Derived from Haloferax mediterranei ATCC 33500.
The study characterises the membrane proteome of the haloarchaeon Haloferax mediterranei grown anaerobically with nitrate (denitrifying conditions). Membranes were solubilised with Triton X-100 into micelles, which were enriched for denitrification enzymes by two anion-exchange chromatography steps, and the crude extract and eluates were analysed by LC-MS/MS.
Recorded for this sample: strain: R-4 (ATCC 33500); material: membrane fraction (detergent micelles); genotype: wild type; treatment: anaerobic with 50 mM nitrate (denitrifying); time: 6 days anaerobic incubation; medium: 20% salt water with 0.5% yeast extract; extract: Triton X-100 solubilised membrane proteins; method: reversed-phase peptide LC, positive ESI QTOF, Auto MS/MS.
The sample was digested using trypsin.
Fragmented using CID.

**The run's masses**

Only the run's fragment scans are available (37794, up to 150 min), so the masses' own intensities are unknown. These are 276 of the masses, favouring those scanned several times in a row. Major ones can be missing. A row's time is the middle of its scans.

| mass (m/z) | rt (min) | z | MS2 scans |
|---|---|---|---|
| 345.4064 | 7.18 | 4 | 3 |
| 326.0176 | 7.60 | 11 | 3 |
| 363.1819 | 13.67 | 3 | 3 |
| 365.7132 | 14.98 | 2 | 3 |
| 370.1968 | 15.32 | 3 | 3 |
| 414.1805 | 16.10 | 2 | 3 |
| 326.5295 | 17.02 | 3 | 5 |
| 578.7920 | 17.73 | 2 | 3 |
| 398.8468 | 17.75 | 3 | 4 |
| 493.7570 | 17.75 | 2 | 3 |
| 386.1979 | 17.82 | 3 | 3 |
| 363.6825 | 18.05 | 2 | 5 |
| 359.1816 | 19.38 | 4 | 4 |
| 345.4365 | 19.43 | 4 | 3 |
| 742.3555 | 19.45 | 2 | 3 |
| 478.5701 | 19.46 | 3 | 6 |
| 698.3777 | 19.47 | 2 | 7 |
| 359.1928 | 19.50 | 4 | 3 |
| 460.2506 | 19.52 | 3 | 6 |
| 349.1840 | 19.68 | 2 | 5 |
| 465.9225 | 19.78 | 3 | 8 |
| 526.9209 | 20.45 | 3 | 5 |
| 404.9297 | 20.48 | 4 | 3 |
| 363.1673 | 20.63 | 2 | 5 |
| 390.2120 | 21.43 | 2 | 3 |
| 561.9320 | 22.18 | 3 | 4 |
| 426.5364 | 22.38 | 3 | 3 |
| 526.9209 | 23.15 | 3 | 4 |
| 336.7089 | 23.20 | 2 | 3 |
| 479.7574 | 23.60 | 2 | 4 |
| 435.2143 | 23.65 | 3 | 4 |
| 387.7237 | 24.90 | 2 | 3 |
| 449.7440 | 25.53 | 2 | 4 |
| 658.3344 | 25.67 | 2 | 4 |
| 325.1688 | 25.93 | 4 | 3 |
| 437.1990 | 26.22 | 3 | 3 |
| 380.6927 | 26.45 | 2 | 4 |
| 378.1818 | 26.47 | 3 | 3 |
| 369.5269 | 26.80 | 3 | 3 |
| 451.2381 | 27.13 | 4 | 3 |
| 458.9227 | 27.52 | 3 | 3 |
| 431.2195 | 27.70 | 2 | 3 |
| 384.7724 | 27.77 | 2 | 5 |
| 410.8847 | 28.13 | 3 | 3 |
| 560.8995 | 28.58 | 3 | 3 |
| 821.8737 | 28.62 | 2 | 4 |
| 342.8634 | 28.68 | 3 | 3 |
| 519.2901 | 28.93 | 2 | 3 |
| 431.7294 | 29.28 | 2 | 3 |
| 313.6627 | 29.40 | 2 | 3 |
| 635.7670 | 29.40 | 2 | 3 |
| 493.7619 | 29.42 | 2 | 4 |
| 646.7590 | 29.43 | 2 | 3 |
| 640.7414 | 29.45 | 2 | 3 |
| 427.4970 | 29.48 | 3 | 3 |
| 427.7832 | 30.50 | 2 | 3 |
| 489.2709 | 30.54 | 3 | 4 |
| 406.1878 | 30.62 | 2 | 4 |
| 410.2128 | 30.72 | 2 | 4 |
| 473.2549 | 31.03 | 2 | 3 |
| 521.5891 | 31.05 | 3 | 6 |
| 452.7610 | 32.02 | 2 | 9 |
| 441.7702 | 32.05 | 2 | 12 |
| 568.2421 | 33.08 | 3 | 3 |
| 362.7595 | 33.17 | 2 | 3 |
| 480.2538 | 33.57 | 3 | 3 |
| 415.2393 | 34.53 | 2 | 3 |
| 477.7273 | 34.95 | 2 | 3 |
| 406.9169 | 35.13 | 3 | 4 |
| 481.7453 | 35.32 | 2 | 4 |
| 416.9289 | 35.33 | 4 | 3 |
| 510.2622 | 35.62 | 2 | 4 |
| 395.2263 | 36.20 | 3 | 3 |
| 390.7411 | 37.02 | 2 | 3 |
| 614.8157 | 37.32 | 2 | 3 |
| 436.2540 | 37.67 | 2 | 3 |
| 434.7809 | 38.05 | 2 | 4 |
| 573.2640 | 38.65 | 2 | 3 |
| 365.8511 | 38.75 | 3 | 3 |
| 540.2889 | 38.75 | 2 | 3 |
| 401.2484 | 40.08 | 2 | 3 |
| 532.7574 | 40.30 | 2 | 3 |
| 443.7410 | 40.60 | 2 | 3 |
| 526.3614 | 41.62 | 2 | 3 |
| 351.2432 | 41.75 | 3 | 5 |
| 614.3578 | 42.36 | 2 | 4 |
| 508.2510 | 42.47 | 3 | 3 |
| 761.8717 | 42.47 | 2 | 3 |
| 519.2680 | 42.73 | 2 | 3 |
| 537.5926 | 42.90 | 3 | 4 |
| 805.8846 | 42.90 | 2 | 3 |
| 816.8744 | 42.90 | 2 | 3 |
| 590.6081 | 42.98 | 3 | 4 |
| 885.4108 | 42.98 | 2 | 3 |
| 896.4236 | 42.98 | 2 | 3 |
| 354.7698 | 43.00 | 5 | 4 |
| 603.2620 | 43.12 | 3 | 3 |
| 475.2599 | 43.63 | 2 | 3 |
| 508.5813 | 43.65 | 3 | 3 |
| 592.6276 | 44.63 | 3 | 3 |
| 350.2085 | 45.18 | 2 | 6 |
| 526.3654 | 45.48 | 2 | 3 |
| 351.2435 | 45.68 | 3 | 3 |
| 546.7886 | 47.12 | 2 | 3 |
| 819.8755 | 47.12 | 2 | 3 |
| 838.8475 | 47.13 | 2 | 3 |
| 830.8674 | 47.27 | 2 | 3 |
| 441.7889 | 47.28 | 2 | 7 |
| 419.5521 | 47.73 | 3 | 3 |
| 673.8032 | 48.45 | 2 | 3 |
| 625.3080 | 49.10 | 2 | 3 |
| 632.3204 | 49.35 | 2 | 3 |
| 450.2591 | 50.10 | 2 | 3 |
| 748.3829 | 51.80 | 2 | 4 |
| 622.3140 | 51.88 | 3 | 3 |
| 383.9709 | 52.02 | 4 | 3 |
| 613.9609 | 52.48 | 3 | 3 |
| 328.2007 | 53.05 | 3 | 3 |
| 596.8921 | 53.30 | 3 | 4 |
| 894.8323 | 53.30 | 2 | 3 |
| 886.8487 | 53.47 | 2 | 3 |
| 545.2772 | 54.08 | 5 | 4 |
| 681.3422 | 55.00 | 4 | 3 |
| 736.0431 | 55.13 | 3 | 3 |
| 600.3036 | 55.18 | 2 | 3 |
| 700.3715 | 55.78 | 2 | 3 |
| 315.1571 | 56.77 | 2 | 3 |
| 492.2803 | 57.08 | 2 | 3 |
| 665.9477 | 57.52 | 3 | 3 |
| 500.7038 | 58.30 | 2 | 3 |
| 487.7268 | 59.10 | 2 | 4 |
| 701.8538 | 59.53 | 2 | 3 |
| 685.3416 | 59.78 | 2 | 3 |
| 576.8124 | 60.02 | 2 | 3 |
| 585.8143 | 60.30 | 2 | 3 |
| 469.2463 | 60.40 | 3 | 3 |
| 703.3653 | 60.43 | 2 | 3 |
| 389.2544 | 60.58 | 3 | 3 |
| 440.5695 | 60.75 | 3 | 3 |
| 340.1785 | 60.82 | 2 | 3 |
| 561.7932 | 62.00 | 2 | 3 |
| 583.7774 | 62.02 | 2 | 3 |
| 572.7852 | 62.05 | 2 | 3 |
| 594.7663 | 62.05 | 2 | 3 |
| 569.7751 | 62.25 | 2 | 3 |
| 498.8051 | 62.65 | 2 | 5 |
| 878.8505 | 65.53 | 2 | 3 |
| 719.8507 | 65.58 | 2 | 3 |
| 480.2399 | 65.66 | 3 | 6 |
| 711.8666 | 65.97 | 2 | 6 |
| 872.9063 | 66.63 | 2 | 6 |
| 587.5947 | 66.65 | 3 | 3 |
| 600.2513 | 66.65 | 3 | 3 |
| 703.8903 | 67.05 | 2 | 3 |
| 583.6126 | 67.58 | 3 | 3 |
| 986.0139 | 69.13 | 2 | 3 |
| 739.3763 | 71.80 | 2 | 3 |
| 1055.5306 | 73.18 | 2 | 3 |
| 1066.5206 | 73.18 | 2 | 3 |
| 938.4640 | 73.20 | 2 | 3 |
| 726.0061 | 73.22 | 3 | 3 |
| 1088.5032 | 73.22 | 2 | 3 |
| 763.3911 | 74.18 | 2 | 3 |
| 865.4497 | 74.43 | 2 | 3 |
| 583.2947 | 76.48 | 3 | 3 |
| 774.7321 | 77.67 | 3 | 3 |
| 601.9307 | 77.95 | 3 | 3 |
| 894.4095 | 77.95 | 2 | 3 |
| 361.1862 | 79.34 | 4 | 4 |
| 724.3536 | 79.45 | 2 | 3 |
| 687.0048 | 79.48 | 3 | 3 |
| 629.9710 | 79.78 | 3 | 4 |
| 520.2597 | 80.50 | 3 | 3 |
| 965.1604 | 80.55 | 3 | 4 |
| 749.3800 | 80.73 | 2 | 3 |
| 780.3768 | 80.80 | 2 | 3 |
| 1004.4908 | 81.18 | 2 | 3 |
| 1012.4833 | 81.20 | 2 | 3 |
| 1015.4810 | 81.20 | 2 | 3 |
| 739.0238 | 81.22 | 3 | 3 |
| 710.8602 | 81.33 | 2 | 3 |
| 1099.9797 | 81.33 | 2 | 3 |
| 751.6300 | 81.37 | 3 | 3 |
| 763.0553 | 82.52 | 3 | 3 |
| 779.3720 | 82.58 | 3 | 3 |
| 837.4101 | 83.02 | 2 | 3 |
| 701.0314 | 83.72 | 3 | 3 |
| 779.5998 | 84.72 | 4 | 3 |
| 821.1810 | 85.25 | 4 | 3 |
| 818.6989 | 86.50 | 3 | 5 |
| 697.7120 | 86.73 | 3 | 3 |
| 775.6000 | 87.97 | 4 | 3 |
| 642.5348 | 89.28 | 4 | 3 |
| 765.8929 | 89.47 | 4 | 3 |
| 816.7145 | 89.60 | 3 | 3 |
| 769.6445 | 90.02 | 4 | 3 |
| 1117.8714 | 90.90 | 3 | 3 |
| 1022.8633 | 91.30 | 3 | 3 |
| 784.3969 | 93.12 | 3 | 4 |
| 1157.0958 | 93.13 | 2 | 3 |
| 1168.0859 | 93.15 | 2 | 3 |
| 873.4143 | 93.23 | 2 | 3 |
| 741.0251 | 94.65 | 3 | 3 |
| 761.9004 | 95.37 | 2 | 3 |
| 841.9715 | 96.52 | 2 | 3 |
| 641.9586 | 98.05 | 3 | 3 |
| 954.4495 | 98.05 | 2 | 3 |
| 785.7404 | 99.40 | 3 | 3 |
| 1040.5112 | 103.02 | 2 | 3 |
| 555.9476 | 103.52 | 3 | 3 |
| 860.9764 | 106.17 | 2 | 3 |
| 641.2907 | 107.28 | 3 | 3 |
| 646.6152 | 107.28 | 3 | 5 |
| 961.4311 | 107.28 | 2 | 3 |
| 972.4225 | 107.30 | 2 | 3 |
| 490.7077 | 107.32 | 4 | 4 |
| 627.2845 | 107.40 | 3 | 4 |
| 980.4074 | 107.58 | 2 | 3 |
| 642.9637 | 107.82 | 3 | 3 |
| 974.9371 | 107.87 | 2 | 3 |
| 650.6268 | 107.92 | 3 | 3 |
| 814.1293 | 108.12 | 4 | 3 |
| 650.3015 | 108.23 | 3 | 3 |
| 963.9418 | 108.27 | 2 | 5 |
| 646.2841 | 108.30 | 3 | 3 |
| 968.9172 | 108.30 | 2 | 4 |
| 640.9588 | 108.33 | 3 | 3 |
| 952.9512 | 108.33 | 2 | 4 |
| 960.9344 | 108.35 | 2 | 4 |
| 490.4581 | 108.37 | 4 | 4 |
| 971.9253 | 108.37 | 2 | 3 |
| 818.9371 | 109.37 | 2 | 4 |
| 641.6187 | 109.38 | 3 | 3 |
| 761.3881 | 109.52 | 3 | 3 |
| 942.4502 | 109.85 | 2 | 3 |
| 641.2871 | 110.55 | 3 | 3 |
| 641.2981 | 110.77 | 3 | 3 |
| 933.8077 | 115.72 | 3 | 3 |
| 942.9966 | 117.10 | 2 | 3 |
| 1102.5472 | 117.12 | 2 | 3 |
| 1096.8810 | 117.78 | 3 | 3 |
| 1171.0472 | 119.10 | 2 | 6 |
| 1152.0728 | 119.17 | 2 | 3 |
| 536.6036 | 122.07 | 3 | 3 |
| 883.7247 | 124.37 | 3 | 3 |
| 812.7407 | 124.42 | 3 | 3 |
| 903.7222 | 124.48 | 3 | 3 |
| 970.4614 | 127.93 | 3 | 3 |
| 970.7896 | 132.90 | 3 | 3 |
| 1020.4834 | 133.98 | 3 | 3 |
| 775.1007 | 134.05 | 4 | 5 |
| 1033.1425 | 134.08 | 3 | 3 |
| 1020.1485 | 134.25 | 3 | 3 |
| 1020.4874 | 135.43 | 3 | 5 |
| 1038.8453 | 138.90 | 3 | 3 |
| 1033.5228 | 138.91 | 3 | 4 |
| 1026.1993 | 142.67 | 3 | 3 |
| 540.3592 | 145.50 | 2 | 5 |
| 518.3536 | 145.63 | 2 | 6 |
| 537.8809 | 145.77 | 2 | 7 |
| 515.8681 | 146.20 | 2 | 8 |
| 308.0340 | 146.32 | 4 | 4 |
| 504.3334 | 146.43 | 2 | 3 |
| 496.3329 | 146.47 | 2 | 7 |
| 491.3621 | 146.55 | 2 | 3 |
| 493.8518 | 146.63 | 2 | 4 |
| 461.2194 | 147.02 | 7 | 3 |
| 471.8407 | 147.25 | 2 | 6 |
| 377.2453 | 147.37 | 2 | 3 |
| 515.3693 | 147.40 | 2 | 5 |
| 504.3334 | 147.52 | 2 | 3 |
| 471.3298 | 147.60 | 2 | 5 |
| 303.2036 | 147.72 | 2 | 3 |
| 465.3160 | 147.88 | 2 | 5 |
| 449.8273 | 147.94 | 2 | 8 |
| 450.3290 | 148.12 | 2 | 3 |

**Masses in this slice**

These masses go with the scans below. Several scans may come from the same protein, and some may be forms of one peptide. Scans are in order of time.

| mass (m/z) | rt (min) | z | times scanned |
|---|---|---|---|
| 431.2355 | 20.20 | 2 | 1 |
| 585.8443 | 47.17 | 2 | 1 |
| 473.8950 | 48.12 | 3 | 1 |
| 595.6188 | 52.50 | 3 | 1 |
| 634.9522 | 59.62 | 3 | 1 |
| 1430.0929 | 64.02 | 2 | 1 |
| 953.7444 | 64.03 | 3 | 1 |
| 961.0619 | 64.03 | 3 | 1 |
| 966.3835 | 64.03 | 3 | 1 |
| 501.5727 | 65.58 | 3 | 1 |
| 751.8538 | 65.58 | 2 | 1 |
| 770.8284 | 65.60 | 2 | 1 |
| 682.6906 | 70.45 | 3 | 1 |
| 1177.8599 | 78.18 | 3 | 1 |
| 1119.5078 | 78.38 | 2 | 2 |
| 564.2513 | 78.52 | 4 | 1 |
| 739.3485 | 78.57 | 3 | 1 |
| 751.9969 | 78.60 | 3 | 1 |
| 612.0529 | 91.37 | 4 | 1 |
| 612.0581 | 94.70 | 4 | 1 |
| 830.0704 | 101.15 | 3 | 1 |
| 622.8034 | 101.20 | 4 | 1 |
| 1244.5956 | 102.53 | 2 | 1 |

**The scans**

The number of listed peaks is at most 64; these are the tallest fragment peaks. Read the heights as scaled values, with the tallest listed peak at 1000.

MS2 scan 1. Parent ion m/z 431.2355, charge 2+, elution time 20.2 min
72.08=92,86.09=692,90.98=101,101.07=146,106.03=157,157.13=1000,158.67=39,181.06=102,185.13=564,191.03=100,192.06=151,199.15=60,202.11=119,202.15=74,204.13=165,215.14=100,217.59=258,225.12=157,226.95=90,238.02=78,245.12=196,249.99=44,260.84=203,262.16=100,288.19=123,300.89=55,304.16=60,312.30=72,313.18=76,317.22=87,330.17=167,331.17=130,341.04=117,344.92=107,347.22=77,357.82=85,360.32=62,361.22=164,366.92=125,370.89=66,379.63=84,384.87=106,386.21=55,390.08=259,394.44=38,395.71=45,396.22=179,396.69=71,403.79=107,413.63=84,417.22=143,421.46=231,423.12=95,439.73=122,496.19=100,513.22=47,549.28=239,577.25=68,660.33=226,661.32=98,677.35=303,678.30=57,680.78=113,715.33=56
Putative peptide: ALQSDLSK
Conf.: high
Other possibilities: none found
Labelled peaks:
ion	m/z
Imm-L/I	86.09
Imm-Q	101.07
a(2)	157.13
b(2)	185.13
b(3)	313.18
y(6)-H2O^2+	330.17
y(3)	347.22
y(7)^2+	395.71
y(5)	549.28
y(6)	677.35

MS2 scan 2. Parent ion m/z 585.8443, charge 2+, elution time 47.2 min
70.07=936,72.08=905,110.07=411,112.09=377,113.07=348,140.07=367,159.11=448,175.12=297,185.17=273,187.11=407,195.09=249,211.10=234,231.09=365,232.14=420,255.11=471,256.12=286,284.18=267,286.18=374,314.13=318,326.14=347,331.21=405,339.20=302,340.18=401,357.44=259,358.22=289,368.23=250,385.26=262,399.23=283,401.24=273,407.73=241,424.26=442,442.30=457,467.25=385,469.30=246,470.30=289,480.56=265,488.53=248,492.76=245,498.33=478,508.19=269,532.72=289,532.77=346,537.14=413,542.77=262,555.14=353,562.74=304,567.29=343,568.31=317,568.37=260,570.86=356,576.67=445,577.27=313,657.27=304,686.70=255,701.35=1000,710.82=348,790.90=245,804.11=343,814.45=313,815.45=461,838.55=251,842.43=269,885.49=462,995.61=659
Putative peptide: none found

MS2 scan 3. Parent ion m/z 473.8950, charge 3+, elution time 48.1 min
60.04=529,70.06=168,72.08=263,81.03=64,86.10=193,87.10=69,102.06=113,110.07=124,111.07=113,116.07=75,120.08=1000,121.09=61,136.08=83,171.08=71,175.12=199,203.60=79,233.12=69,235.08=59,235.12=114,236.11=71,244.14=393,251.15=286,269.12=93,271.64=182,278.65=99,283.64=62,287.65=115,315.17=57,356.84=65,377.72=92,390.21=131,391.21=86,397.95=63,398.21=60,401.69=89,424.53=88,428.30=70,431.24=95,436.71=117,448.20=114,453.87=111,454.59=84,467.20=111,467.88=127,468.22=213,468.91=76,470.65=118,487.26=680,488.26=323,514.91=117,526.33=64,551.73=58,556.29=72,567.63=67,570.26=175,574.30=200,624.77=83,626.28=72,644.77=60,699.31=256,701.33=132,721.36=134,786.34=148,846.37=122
Putative peptide: LHDGFEFSPTNR
Conf.: very high
Other possibilities: none found
Labelled peaks:
ion	m/z
Imm-S	60.04
Imm-P	70.06
Imm-L/I	86.10
Imm-H	110.07
Imm-F	120.08
y(1)	175.12
y(4)^2+	244.14
b(2)	251.15
y(5)-H2O^2+	278.65
y(5)^2+	287.65
y(3)	390.21
precursor-H2O^3+	467.88
precursor-NH3^3+	468.22
y(4)	487.26
y(5)-H2O	556.29
b(5)	570.26
y(5)	574.30
b(6)	699.31
y(6)	721.36
b(7)	846.37

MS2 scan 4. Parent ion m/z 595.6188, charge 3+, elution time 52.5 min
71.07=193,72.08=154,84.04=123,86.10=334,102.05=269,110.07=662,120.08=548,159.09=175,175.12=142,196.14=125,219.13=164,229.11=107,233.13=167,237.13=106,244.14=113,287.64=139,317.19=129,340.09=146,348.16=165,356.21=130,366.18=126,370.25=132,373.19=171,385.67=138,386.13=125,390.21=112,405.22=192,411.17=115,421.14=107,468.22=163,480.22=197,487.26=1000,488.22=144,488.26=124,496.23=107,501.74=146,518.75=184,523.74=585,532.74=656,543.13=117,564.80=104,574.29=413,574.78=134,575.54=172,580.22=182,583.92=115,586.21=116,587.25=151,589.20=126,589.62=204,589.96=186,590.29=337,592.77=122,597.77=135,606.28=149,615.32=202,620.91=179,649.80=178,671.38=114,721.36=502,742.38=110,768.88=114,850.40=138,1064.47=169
Relative to scan 3, the neutral mass is about 365.17 Da heavier. The peaks in common include scan 3's y(1), y(3), y(4), y(5) and y(6). Moved by the same mass: scan 3's b(6) to 1064.47 (b(9) here).
Putative peptide: EVHLHDGFEFSPTNR
Conf.: very high
Other possibilities: none found
Labelled peaks:
ion	m/z
Imm-V	72.08
Imm-L/I	86.10
a(1)	102.05
Imm-H	110.07
Imm-F	120.08
y(1)	175.12
b(2)	229.11
internal-VH	237.13
b(3)-H2O	348.16
y(3)	390.21
b(8)^2+	468.22
y(4)	487.26
y(9)-H2O^2+	518.75
b(9)-H2O^2+	523.74
b(9)^2+	532.74
y(5)	574.29
precursor-H2O^3+	589.62
b(10)^2+	606.28
b(11)^2+	649.80
y(6)	721.36
y(7)	850.40
b(9)	1064.47

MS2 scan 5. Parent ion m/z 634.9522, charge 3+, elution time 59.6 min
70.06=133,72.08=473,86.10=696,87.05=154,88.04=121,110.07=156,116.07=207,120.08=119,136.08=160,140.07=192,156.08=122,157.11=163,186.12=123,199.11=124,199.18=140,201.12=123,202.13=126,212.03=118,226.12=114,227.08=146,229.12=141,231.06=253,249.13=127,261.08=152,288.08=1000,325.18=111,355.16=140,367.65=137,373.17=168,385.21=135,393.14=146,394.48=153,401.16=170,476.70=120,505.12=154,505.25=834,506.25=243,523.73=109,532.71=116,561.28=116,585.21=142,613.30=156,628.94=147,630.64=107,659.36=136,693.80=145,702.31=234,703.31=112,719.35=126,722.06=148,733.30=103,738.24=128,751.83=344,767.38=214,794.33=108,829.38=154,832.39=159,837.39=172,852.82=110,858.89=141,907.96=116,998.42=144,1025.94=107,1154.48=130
Putative peptide: no confident match

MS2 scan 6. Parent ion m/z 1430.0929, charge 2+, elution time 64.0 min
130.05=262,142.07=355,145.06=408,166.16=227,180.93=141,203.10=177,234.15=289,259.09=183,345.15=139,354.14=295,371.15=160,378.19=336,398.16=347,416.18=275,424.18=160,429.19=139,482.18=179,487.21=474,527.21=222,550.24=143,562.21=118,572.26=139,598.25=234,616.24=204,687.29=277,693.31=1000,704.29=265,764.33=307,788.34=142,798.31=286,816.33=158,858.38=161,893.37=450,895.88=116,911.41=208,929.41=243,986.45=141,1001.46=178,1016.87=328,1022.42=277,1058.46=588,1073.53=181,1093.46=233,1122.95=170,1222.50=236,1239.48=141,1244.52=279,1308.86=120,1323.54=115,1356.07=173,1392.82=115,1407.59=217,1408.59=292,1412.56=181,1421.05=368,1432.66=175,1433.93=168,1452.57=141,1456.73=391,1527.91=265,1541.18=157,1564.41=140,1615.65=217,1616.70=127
Putative peptide: GGETAAEAELEGEYETEAEEAGEESGSK
Conf.: very high
Other possibilities: none found
Labelled peaks:
ion	m/z
y(2)	234.15
internal-EE	259.09
b(4)	345.15
y(4)	378.19
b(5)-H2O	398.16
b(5)	416.18
b(6)	487.21
b(7)-H2O	598.25
b(8)	687.29
y(7)	693.31
y(8)	764.33
a(9)	788.34
b(9)-H2O	798.31
b(9)	816.33
y(9)	893.37
b(10)-H2O	911.41
b(10)	929.41
y(10)	1022.42
b(11)	1058.46
y(11)	1093.46
y(12)	1222.50
b(13)	1244.52
y(13)	1323.54
b(14)	1407.59
b(14) iso1	1408.59
precursor-H2O^2+	1421.05
y(14)	1452.57
y(15)	1615.65

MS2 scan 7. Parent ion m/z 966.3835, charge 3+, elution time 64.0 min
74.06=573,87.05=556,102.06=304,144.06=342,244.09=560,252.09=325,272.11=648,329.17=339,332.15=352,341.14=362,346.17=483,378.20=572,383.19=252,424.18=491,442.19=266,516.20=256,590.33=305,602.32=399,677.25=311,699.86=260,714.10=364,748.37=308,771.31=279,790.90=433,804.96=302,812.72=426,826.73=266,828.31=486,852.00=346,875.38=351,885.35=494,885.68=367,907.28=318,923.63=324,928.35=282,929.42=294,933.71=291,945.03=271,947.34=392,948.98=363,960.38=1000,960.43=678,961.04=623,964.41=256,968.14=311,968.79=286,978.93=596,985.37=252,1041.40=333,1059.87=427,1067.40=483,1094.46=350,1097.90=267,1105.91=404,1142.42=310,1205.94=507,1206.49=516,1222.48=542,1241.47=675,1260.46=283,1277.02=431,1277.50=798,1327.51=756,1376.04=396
Putative peptide: GGETAAEAELEGEYETEAEEAGEESGSK, carrying a calcium ion in place of two protons (+37.947 Da) at an undetermined site
Conf.: very low
Other possibilities: none found
Labelled peaks:
ion	m/z
y(1)^2+	74.06
a(2)	87.05
b(3)	244.09
y(4)	378.20
y(9)-H2O	875.38
b(10)	929.42
precursor-H2O^3+	960.38
y(19)^2+	1041.40
y(20)^2+	1105.91
y(22)^2+	1205.94
y(12)	1222.48
y(23)^2+	1241.47
y(24)^2+	1277.02
y(25)^2+	1327.51

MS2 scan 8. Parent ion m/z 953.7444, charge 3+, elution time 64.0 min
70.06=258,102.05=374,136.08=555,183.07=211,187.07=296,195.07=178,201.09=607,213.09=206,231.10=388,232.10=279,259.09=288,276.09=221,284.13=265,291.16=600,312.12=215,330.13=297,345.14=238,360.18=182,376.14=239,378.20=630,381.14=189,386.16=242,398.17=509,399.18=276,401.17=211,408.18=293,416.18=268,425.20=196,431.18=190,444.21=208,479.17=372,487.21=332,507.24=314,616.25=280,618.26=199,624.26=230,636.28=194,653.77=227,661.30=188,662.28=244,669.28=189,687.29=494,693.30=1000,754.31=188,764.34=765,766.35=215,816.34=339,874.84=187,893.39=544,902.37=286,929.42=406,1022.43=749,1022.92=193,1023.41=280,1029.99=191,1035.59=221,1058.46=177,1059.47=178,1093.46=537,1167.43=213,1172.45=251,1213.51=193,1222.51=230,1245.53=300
The same neutral mass as scan 6, at another charge and at about the same time. Recurring here: scan 6's b(10), b(11), y(7), y(8), y(9), y(10), y(11) and y(12).
Putative peptide: GGETAAEAELEGEYETEAEEAGEESGSK
Conf.: high
Other possibilities: none found
Labelled peaks:
ion	m/z
Imm-E	102.05
Imm-Y	136.08
internal-AE	201.09
internal-ET	231.10
y(3)	291.16
b(4)	345.14
y(4)-H2O	360.18
y(4)	378.20
b(5)-H2O	398.17
b(5)	416.18
internal-ETEA	431.18
internal-EGEY	479.17
b(6)	487.21
y(5)	507.24
b(7)	616.25
y(6)-H2O	618.26
y(6)	636.28
y(13)-NH3^2+	653.77
y(13)^2+	662.28
b(8)-H2O	669.28
b(8)	687.29
y(7)	693.30
y(8)	764.34
b(9)	816.34
y(9)	893.39
b(10)	929.42
y(10)	1022.43
b(11)	1058.46
b(11) iso1	1059.47
y(11)	1093.46
y(23)-H2O^2+	1213.51
y(12)	1222.51

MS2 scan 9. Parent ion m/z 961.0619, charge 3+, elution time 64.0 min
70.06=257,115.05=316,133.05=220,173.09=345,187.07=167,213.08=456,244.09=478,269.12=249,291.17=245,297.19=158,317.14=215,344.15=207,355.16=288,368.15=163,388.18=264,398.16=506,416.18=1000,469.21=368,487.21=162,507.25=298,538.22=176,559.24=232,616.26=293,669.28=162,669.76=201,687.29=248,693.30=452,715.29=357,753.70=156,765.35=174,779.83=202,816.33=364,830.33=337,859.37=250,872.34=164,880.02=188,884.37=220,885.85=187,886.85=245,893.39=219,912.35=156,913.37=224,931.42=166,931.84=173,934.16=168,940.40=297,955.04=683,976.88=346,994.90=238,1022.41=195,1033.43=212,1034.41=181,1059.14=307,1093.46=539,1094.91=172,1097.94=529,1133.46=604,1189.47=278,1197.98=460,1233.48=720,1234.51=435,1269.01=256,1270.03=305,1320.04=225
Relative to scan 8, this peptide measures about 21.95 Da heavier. Shared peaks include scan 8's b(8), b(9), y(3), y(5), y(7), y(9), y(10) and y(11).
Putative peptide: GGETAAEAELEGEYETEAEEAGEESGSK with a sodium ion in place of a proton (+21.982 Da); the site is not settled
Conf.: high
Other possibilities: none found
Labelled peaks:
ion	m/z
b(2)	115.05
internal-TA	173.09
b(3)	244.09
y(3)	291.17
a(5)	388.18
b(5)-H2O	398.16
b(5)	416.18
b(6)-H2O	469.21
b(6)	487.21
y(5)	507.25
y(11)-H2O^2+	538.22
b(7)	616.26
b(8)-H2O	669.28
b(8)	687.29
y(7)	693.30
b(9)	816.33
y(9)	893.39
y(17)^2+	912.35
precursor-H2O^3+	955.04
y(18)^2+	976.88
y(10)	1022.41
y(19)^2+	1033.43
y(11)	1093.46
y(20)^2+	1097.94
y(21)^2+	1133.46
y(22)-NH3^2+	1189.47
y(22)^2+	1197.98
y(23)^2+	1233.48
y(24)^2+	1269.01

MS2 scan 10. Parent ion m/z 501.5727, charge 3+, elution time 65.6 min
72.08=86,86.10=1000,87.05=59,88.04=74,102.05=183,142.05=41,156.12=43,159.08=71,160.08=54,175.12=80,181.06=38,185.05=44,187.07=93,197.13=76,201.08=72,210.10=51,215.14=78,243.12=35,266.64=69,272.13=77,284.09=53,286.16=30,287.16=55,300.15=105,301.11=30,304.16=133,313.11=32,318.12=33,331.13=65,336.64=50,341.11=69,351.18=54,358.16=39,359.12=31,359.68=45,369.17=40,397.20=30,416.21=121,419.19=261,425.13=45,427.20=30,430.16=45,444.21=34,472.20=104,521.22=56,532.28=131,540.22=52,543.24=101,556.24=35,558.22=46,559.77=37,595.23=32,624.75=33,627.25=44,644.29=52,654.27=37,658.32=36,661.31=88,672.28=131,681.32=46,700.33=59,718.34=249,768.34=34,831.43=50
Putative peptide: GGDELAELGELDER
Conf.: very high
Other possibilities: none found
Labelled peaks:
ion	m/z
Imm-L/I	86.10
a(2)	87.05
Imm-E	102.05
internal-GE-CO	159.08
y(1)	175.12
internal-GE	187.07
y(3)^2+	210.10
y(4)^2+	266.64
internal-ELG	300.15
y(2)	304.16
b(4)-H2O	341.11
internal-DEL	358.16
b(4)	359.12
y(6)^2+	359.68
y(7)^2+	416.21
y(3)	419.19
a(5)	444.21
b(5)	472.20
y(4)	532.28
b(6)	543.24
y(5)-NH3	644.29
b(7)-H2O	654.27
y(5)	661.31
b(7)	672.28
y(6)-H2O	700.33
y(6)	718.34
y(7)	831.43

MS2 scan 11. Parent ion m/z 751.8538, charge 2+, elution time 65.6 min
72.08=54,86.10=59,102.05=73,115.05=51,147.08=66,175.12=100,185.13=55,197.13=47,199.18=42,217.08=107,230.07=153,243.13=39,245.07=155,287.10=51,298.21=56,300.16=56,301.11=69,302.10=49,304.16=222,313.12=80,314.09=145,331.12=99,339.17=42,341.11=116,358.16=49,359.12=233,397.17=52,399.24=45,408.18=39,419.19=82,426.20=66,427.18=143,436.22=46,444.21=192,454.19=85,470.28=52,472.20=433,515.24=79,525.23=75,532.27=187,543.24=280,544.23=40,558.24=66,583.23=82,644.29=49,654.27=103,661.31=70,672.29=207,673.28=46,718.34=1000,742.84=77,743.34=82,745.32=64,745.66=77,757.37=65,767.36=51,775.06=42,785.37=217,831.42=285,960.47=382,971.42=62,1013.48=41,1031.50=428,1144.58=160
Same neutral mass as scan 10, at another charge and at about the same time. Shared peaks include that scan's b(7), y(1), y(2), y(3), y(4), y(5), y(6) and y(7).
Putative peptide: GGDELAELGELDER
Conf.: very high
Other possibilities: none found
Labelled peaks:
ion	m/z
Imm-L/I	86.10
Imm-E	102.05
b(2)	115.05
y(1)	175.12
b(3)	230.07
internal-EL	243.13
internal-GDE	302.10
y(2)	304.16
a(4)	331.12
b(4)-H2O	341.11
b(4)	359.12
y(3)	419.19
a(5)	444.21
b(5)-H2O	454.19
b(5)	472.20
b(6)-H2O	525.23
y(4)	532.27
b(6)	543.24
y(5)-NH3	644.29
b(7)-H2O	654.27
y(5)	661.31
b(7)	672.29
y(6)	718.34
precursor-H2O^2+	742.84
precursor-NH3^2+	743.34
a(8)	757.37
b(8)-H2O	767.36
b(8)	785.37
y(7)	831.42
y(8)	960.47
y(9)	1031.50
y(10)	1144.58

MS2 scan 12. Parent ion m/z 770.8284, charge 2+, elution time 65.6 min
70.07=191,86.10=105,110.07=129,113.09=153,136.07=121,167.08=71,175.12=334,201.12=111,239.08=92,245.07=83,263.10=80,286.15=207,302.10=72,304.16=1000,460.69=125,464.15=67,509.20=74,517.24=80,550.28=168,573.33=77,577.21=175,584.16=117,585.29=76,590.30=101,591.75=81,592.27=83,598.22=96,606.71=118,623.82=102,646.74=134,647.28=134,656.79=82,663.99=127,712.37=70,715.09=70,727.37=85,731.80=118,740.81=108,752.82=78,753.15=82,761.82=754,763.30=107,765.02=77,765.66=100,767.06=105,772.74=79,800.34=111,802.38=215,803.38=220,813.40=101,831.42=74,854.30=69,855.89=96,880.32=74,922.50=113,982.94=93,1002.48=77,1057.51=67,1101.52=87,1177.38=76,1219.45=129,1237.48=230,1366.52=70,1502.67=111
Putative peptide: unknown

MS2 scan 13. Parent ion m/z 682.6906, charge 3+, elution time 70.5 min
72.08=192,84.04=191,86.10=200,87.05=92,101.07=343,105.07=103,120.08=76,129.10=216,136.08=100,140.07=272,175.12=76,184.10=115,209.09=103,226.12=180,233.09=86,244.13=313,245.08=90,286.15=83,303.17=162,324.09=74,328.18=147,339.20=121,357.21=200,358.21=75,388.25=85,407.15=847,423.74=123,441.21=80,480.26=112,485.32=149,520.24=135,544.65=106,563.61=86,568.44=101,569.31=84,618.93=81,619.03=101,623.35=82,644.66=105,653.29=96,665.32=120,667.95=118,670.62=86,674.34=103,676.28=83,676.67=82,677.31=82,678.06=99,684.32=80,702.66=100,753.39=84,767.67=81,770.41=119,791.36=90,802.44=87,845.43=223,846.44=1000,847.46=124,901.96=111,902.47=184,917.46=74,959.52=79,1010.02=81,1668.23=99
Putative peptide: DKIDELTNSIDKLEEQR
Conf.: high
Other possibilities: none found
Labelled peaks:
ion	m/z
Imm-E-H2O	84.04
Imm-L/I	86.10
Imm-Q	101.07
y(1)	175.12
b(2)-H2O	226.12
b(2)	244.13
y(2)-NH3	286.15
y(2)	303.17
b(3)-H2O	339.20
b(3)	357.21
y(5)	674.34
precursor-H2O^3+	676.67
y(6)	802.44
y(14)^2+	845.43
y(15)^2+	901.96
y(7)	917.46

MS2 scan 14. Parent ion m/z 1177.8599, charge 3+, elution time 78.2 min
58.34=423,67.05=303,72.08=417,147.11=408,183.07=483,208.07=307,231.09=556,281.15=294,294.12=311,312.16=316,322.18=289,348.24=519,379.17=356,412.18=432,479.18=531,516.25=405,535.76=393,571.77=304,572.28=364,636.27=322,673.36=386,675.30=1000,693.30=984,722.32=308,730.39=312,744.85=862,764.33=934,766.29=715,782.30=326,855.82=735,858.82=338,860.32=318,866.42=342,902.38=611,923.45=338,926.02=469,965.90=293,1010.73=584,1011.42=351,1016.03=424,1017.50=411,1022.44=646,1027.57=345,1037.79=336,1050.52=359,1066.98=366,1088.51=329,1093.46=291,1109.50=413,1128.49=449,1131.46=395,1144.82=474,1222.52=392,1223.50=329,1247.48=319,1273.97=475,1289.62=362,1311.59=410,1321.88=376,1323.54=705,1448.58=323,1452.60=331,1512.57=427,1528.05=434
Putative peptide: APFVSK(carb)GGETAAEAELEGEYETEAEEAGEESGSK
Conf.: very low
Other possibilities: none found
Labelled peaks:
ion	m/z
Imm-V	72.08
y(1)	147.11
internal-EGEY	479.18
b(11)-H2O^2+	535.76
b(12)-NH3^2+	571.77
y(6)	636.27
b(6)	673.36
y(7)-H2O	675.30
y(7)	693.30
b(7)	730.39
b(15)^2+	744.85
y(8)	764.33
y(18)^2+	965.90
b(10)	1017.50
y(10)	1022.44
y(11)	1093.46
y(12)	1222.52
b(25)-NH3^2+	1311.59
y(13)	1323.54
y(14)	1452.60

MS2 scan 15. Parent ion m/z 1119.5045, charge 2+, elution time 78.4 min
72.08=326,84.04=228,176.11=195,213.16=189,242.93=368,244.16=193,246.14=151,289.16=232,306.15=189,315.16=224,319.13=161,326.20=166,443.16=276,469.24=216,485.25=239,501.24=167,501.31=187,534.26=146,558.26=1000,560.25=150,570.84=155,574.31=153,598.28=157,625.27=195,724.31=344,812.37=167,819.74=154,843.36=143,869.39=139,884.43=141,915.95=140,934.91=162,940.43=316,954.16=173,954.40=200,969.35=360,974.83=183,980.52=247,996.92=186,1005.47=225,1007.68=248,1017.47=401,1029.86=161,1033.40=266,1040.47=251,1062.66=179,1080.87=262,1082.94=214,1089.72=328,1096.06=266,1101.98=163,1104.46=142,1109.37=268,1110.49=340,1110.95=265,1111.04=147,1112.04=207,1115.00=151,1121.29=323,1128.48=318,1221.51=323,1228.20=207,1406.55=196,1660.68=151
Putative peptide: unknown

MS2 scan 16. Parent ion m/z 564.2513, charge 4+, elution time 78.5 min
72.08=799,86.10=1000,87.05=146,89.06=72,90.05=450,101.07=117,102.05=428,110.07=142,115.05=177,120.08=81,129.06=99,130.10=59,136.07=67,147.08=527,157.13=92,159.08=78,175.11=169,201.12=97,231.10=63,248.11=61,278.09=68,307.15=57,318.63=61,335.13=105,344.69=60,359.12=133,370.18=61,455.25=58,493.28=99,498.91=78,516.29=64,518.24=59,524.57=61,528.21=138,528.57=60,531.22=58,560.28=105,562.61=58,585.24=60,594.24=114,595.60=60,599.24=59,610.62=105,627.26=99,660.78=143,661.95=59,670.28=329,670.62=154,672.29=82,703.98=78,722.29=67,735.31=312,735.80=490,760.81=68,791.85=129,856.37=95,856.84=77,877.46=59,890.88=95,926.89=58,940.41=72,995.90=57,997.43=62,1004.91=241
Against scan 10, the neutral mass is about 751.28 Da heavier. Recurring here: that scan's b(4) and b(7). Shifted by that mass, divided by the ion's charge: scan 10's y(6)^2+ to 735.31 (y(13)^2+ here), y(7)^2+ to 791.85 (y(14)^2+ here).
Putative peptide: GGDELAELGELDEREEVEVGA + a calcium ion in place of two protons (+37.947 Da) (site open)
Conf.: high
Other possibilities: none found
Labelled peaks:
ion	m/z
Imm-V	72.08
Imm-L/I	86.10
a(2)	87.05
y(1)	90.05
Imm-E	102.05
b(2)	115.05
y(2)-H2O	129.06
y(2)	147.08
b(4)	359.12
y(9)^2+	528.21
b(7)	672.29
y(13)^2+	735.31
y(13)^2+ iso1	735.80
y(14)^2+	791.85
y(15)^2+	856.37
b(16)^2+	890.88
b(17)^2+	940.41
b(18)-H2O^2+	995.90
b(18)^2+	1004.91

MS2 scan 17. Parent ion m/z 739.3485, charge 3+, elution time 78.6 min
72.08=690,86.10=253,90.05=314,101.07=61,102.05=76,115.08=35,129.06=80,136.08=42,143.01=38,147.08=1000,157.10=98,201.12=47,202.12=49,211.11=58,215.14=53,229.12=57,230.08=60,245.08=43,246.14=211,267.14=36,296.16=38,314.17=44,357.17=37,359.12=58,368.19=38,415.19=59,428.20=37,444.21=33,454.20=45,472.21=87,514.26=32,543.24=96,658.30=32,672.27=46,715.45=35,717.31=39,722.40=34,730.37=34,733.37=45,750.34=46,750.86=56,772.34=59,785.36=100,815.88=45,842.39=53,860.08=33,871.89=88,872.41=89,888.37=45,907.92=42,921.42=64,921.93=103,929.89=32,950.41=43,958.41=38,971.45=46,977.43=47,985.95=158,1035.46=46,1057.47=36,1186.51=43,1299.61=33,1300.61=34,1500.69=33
Compared with scan 16, this peptide measures about 37.95 Da lighter. Shared peaks include that scan's b(4), b(7), y(1) and y(2). Moved by the same mass, divided by the ion's charge: that scan's b(16)^2+ to 871.89, b(17)^2+ to 921.42, b(18)^2+ to 985.95.
Putative peptide: GGDELAELGELDEREEVEVGA
Conf.: very high
Other possibilities: none found
Labelled peaks:
ion	m/z
Imm-V	72.08
Imm-L/I	86.10
y(1)	90.05
Imm-E	102.05
y(2)	147.08
internal-VG	157.10
b(3)	230.08
internal-DE	245.08
y(3)	246.14
internal-ELA	314.17
y(4)-H2O	357.17
b(4)	359.12
a(5)	444.21
b(5)-H2O	454.20
b(5)	472.21
internal-LDER	514.26
b(6)	543.24
b(7)	672.27
b(8)	785.36
b(9)	842.39
b(16)^2+	871.89
b(17)^2+	921.42
b(18)-NH3^2+	977.43
b(18)^2+	985.95
b(19)^2+	1035.46

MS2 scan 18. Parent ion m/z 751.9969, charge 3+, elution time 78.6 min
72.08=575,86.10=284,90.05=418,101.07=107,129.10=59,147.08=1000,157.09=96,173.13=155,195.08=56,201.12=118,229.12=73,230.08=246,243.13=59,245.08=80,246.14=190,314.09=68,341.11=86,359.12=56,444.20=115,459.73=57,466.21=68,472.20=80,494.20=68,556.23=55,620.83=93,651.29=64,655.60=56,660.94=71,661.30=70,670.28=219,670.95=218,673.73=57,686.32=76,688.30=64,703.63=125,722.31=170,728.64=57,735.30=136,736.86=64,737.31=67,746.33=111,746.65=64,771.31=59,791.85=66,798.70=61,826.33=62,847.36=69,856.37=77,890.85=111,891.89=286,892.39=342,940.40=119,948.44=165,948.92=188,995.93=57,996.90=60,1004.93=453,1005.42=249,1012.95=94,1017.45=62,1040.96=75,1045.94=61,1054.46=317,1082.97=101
The same neutral mass as scan 16, in a different charge state and at about the same time. A modification may sit on another residue here, which would move the fragments between the two sites. Shared peaks include scan 16's b(4), b(17)^2+, b(18)^2+, y(1), y(2), y(13)^2+, y(14)^2+ and y(15)^2+.
Putative peptide: GGDELAELGELDEREEVEVGA, carrying a calcium ion in place of two protons (+37.947 Da) at an undetermined site
Conf.: high
Other possibilities: none found
Labelled peaks:
ion	m/z
Imm-V	72.08
Imm-L/I	86.10
y(1)	90.05
y(2)	147.08
internal-LD-CO	201.12
internal-LD	229.12
b(3)	230.08
internal-DE	245.08
y(3)	246.14
b(4)-H2O	341.11
b(4)	359.12
b(5)	472.20
y(13)^2+	735.30
precursor-NH3^3+	746.33
y(14)^2+	791.85
b(15)^2+	826.33
y(15)-H2O^2+	847.36
y(15)^2+	856.37
b(16)^2+	890.85
y(16)^2+	891.89
y(16)^2+ iso1	892.39
b(17)^2+	940.40
y(17)^2+	948.44
b(18)-H2O^2+	995.93
b(18)^2+	1004.93
y(18)^2+	1012.95
b(19)-NH3^2+	1045.94
b(19)^2+	1054.46
b(20)^2+	1082.97

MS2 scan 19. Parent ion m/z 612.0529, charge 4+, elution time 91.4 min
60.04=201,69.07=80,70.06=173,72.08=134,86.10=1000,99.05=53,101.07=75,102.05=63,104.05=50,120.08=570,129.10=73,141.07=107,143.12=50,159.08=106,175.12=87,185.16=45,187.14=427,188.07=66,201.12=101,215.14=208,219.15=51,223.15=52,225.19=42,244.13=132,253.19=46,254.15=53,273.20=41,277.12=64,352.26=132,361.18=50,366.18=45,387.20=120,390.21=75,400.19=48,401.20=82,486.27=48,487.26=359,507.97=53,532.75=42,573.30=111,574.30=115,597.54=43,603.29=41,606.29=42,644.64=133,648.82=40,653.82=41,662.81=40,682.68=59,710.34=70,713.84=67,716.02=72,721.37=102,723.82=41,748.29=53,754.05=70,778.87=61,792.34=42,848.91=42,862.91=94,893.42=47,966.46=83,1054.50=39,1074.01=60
Relative to scan 4, this peptide measures about 660.35 Da heavier. Recurring here: scan 4's y(1), y(3), y(4), y(5) and y(6). Moved by the same mass, divided by the ion's charge: that scan's b(9)^2+ to 862.91 (b(15)^2+ here).
Putative peptide: ADITLFEVHLHDGFEFSPTNR
Conf.: very high
Other possibilities: none found
Labelled peaks:
ion	m/z
Imm-P	70.06
Imm-V	72.08
Imm-L/I	86.10
Imm-F	120.08
a(2)	159.08
y(1)	175.12
internal-IT-CO	187.14
internal-IT	215.14
y(4)^2+	244.13
internal-FE	277.12
internal-EVH	366.18
y(3)	390.21
b(4)	401.20
y(4)	487.26
y(5)	574.30
y(16)^3+	644.64
y(12)^2+	710.34
y(18)^3+	716.02
y(6)	721.37
y(13)^2+	778.87
b(15)^2+	862.91
y(16)^2+	966.46
y(9)	1054.50

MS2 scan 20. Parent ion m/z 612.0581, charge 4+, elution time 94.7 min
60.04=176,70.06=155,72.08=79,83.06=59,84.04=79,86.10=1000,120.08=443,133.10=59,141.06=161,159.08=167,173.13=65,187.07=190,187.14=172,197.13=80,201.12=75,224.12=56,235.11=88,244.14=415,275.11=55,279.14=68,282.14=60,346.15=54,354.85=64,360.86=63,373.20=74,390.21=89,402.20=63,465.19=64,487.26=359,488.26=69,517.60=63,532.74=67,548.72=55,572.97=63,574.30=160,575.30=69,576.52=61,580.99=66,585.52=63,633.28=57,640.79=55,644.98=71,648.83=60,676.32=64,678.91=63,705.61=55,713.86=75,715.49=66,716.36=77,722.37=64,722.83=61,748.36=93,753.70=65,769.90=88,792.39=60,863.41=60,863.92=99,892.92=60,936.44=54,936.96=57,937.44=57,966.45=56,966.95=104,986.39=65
Same precursor as scan 19, but 3 min later. Shared peaks include scan 19's y(3), y(4), y(4)^2+, y(5) and y(16)^2+.
Putative peptide: ADITLFEVHLHDGFEFSPTNR
Conf.: high
Other possibilities: none found
Labelled peaks:
ion	m/z
Imm-S	60.04
Imm-P	70.06
Imm-V	72.08
Imm-E-H2O	84.04
Imm-L/I	86.10
Imm-F	120.08
a(2)	159.08
b(2)	187.07
internal-FS	235.11
y(4)^2+	244.14
y(5)-NH3^2+	279.14
b(3)-H2O	282.14
y(3)	390.21
y(4)	487.26
y(5)	574.30
y(19)^3+	753.70
y(15)^2+	892.92
b(16)^2+	936.44
y(16)^2+	966.45
y(16)^2+ iso1	966.95

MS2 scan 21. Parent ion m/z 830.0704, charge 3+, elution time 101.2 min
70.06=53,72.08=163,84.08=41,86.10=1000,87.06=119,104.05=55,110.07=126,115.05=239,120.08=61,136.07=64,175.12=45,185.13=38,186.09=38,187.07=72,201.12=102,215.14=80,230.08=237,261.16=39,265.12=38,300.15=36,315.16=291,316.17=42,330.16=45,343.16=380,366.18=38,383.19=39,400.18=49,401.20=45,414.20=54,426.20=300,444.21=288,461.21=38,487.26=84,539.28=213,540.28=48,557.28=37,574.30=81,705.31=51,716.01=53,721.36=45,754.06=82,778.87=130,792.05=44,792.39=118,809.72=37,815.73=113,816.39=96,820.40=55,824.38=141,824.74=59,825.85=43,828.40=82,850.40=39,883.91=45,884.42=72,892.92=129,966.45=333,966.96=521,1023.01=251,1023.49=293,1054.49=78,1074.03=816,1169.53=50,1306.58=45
Against scan 20, the neutral mass is about 42.99 Da heavier. The peaks in common include that scan's y(4), y(5), y(15)^2+ and y(16)^2+.
Putative peptide: (carb)-ADITLFEVHLHDGFEFSPTNR
Conf.: high
Other possibilities: none found
Labelled peaks:
ion	m/z
Imm-P	70.06
Imm-V	72.08
Imm-L/I	86.10
a(1)	87.06
Imm-H	110.07
b(1)	115.05
y(1)	175.12
internal-IT	215.14
b(2)	230.08
a(3)	315.16
b(3)	343.16
internal-EVH	366.18
internal-SPTN	400.18
b(4)-H2O	426.20
b(4)	444.21
y(4)	487.26
b(5)-H2O	539.28
b(5)	557.28
y(5)	574.30
y(6)	721.36
y(13)^2+	778.87
y(20)^3+	792.05
y(20)^3+ iso1	792.39
precursor-NH3^3+	824.38
y(14)^2+	828.40
y(7)	850.40
y(15)-H2O^2+	883.91
b(15)^2+	884.42
y(15)^2+	892.92
y(16)^2+	966.45
y(16)^2+ iso1	966.96
y(17)^2+	1023.01
y(9)	1054.49
y(10)	1169.53
y(11)	1306.58

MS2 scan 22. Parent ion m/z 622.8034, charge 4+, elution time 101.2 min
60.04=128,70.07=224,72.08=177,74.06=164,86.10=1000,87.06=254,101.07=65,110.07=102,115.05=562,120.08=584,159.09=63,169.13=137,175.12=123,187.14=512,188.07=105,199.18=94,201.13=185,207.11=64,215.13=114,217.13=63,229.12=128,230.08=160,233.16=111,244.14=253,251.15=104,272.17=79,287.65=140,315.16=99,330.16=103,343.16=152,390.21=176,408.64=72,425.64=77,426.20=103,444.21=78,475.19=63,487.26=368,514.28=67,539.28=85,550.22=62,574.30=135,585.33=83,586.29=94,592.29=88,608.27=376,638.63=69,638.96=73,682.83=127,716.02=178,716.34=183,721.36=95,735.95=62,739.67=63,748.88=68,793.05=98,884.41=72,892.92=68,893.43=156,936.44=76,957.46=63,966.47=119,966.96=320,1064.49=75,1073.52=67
The same neutral mass as scan 21, in a different charge state and at about the same time. Recurring here: that scan's b(4), b(15)^2+, y(1), y(4), y(5), y(6), y(15)^2+ and y(16)^2+.
Putative peptide: (carb)-ADITLFEVHLHDGFEFSPTNR
Conf.: high
Other possibilities: none found
Labelled peaks:
ion	m/z
Imm-P	70.07
Imm-V	72.08
Imm-T	74.06
Imm-L/I	86.10
a(1)	87.06
Imm-H	110.07
b(1)	115.05
Imm-F	120.08
y(1)	175.12
internal-DI	229.12
b(2)	230.08
y(4)^2+	244.14
internal-HL	251.15
y(5)^2+	287.65
a(3)	315.16
internal-DIT	330.16
b(3)	343.16
y(3)	390.21
b(4)-H2O	426.20
b(4)	444.21
y(4)	487.26
b(5)-H2O	539.28
y(5)	574.30
y(18)^3+	716.02
y(6)	721.36
b(15)^2+	884.41
y(15)^2+	892.92
y(16)-H2O^2+	957.46
y(16)^2+	966.47
y(18)^2+	1073.52

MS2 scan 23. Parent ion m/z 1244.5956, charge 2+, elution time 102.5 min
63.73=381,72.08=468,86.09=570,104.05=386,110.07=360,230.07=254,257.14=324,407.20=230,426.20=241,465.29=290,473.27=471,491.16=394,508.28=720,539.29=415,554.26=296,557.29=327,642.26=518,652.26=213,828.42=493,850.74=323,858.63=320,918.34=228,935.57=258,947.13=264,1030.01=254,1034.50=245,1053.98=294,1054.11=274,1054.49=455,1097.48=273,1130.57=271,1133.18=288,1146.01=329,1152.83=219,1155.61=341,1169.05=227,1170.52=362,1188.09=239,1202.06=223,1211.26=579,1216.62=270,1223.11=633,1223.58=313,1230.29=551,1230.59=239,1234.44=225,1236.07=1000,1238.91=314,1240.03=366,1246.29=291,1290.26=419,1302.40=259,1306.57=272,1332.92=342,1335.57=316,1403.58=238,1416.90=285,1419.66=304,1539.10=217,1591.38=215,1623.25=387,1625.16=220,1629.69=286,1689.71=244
Putative peptide: (carb)-ADITLFEVHLHDGFEFSPTNR
Conf.: very low
Other possibilities: none found
Labelled peaks:
ion	m/z
Imm-V	72.08
Imm-L/I	86.09
Imm-H	110.07
b(4)-H2O	426.20
b(5)-H2O	539.29
b(5)	557.29
y(14)^2+	828.42
y(9)	1054.49
precursor-NH3^2+	1236.07
y(11)	1306.57
y(12)	1419.66

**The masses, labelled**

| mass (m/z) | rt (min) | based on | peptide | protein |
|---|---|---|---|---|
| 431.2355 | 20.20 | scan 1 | ALQSDLSK | smc |
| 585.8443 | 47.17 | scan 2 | not assigned | - |
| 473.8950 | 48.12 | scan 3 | LHDGFEFSPTNR | Uncharacterized protein (I3R888) |
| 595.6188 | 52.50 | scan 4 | EVHLHDGFEFSPTNR | Uncharacterized protein (I3R888) |
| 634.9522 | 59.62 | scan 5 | not assigned | - |
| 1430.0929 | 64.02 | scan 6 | GGETAAEAELEGEYETEAEEAGEESGSK | Uncharacterized protein (I3R888) |
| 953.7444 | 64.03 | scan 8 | GGETAAEAELEGEYETEAEEAGEESGSK | Uncharacterized protein (I3R888) |
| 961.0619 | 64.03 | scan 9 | GGETAAEAELEGEYETEAEEAGEESGSK with a sodium ion in place of a proton (+21.982 Da); the site is not settled | Uncharacterized protein (I3R888) |
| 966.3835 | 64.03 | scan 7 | GGETAAEAELEGEYETEAEEAGEESGSK with a calcium ion in place of two protons (+37.947 Da) (unlocalised) (only a guess) | Uncharacterized protein (I3R888), if the peptide is right |
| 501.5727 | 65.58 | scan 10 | GGDELAELGELDER | Uncharacterized protein (I3R888) |
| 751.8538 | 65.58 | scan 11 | GGDELAELGELDER | Uncharacterized protein (I3R888) |
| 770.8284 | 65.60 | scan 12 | not assigned | - |
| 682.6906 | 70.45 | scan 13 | DKIDELTNSIDKLEEQR | smc |
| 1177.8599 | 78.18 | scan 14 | APFVSK(carb)GGETAAEAELEGEYETEAEEAGEESGSK (only a guess) | Uncharacterized protein (I3R888), if the peptide is right |
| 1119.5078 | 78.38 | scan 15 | not assigned | - |
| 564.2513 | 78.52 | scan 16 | GGDELAELGELDEREEVEVGA and a calcium ion in place of two protons (+37.947 Da), position not fixed by the fragments | Uncharacterized protein (I3R888) |
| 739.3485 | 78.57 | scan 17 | GGDELAELGELDEREEVEVGA | Uncharacterized protein (I3R888) |
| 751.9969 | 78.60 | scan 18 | GGDELAELGELDEREEVEVGA with a calcium ion in place of two protons (+37.947 Da); the site is not settled | Uncharacterized protein (I3R888) |
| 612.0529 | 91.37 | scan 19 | ADITLFEVHLHDGFEFSPTNR | Uncharacterized protein (I3R888) |
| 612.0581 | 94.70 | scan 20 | ADITLFEVHLHDGFEFSPTNR | Uncharacterized protein (I3R888) |
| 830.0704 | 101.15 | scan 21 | (carb)-ADITLFEVHLHDGFEFSPTNR | Uncharacterized protein (I3R888) |
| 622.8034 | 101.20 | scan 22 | (carb)-ADITLFEVHLHDGFEFSPTNR | Uncharacterized protein (I3R888) |
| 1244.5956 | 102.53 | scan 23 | (carb)-ADITLFEVHLHDGFEFSPTNR (only a guess) | Uncharacterized protein (I3R888), if the peptide is right |

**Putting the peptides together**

- Scans 1 and 13: 2 peptides of Chromosome partition protein (smc, I3R420). These scans cover residues 50-57 and 123-139 of its 199 residues.
- Scans 3, 4, 6, 8, 9, 10, 11, 16, 17, 18, 19, 20, 21 and 22: 6 peptides of Uncharacterized protein (HFX_2772, I3R888). These scans cover residues 2-22, 29-56 and 82-102 of its 102 residues. Scans 7, 14 and 23 may belong here too.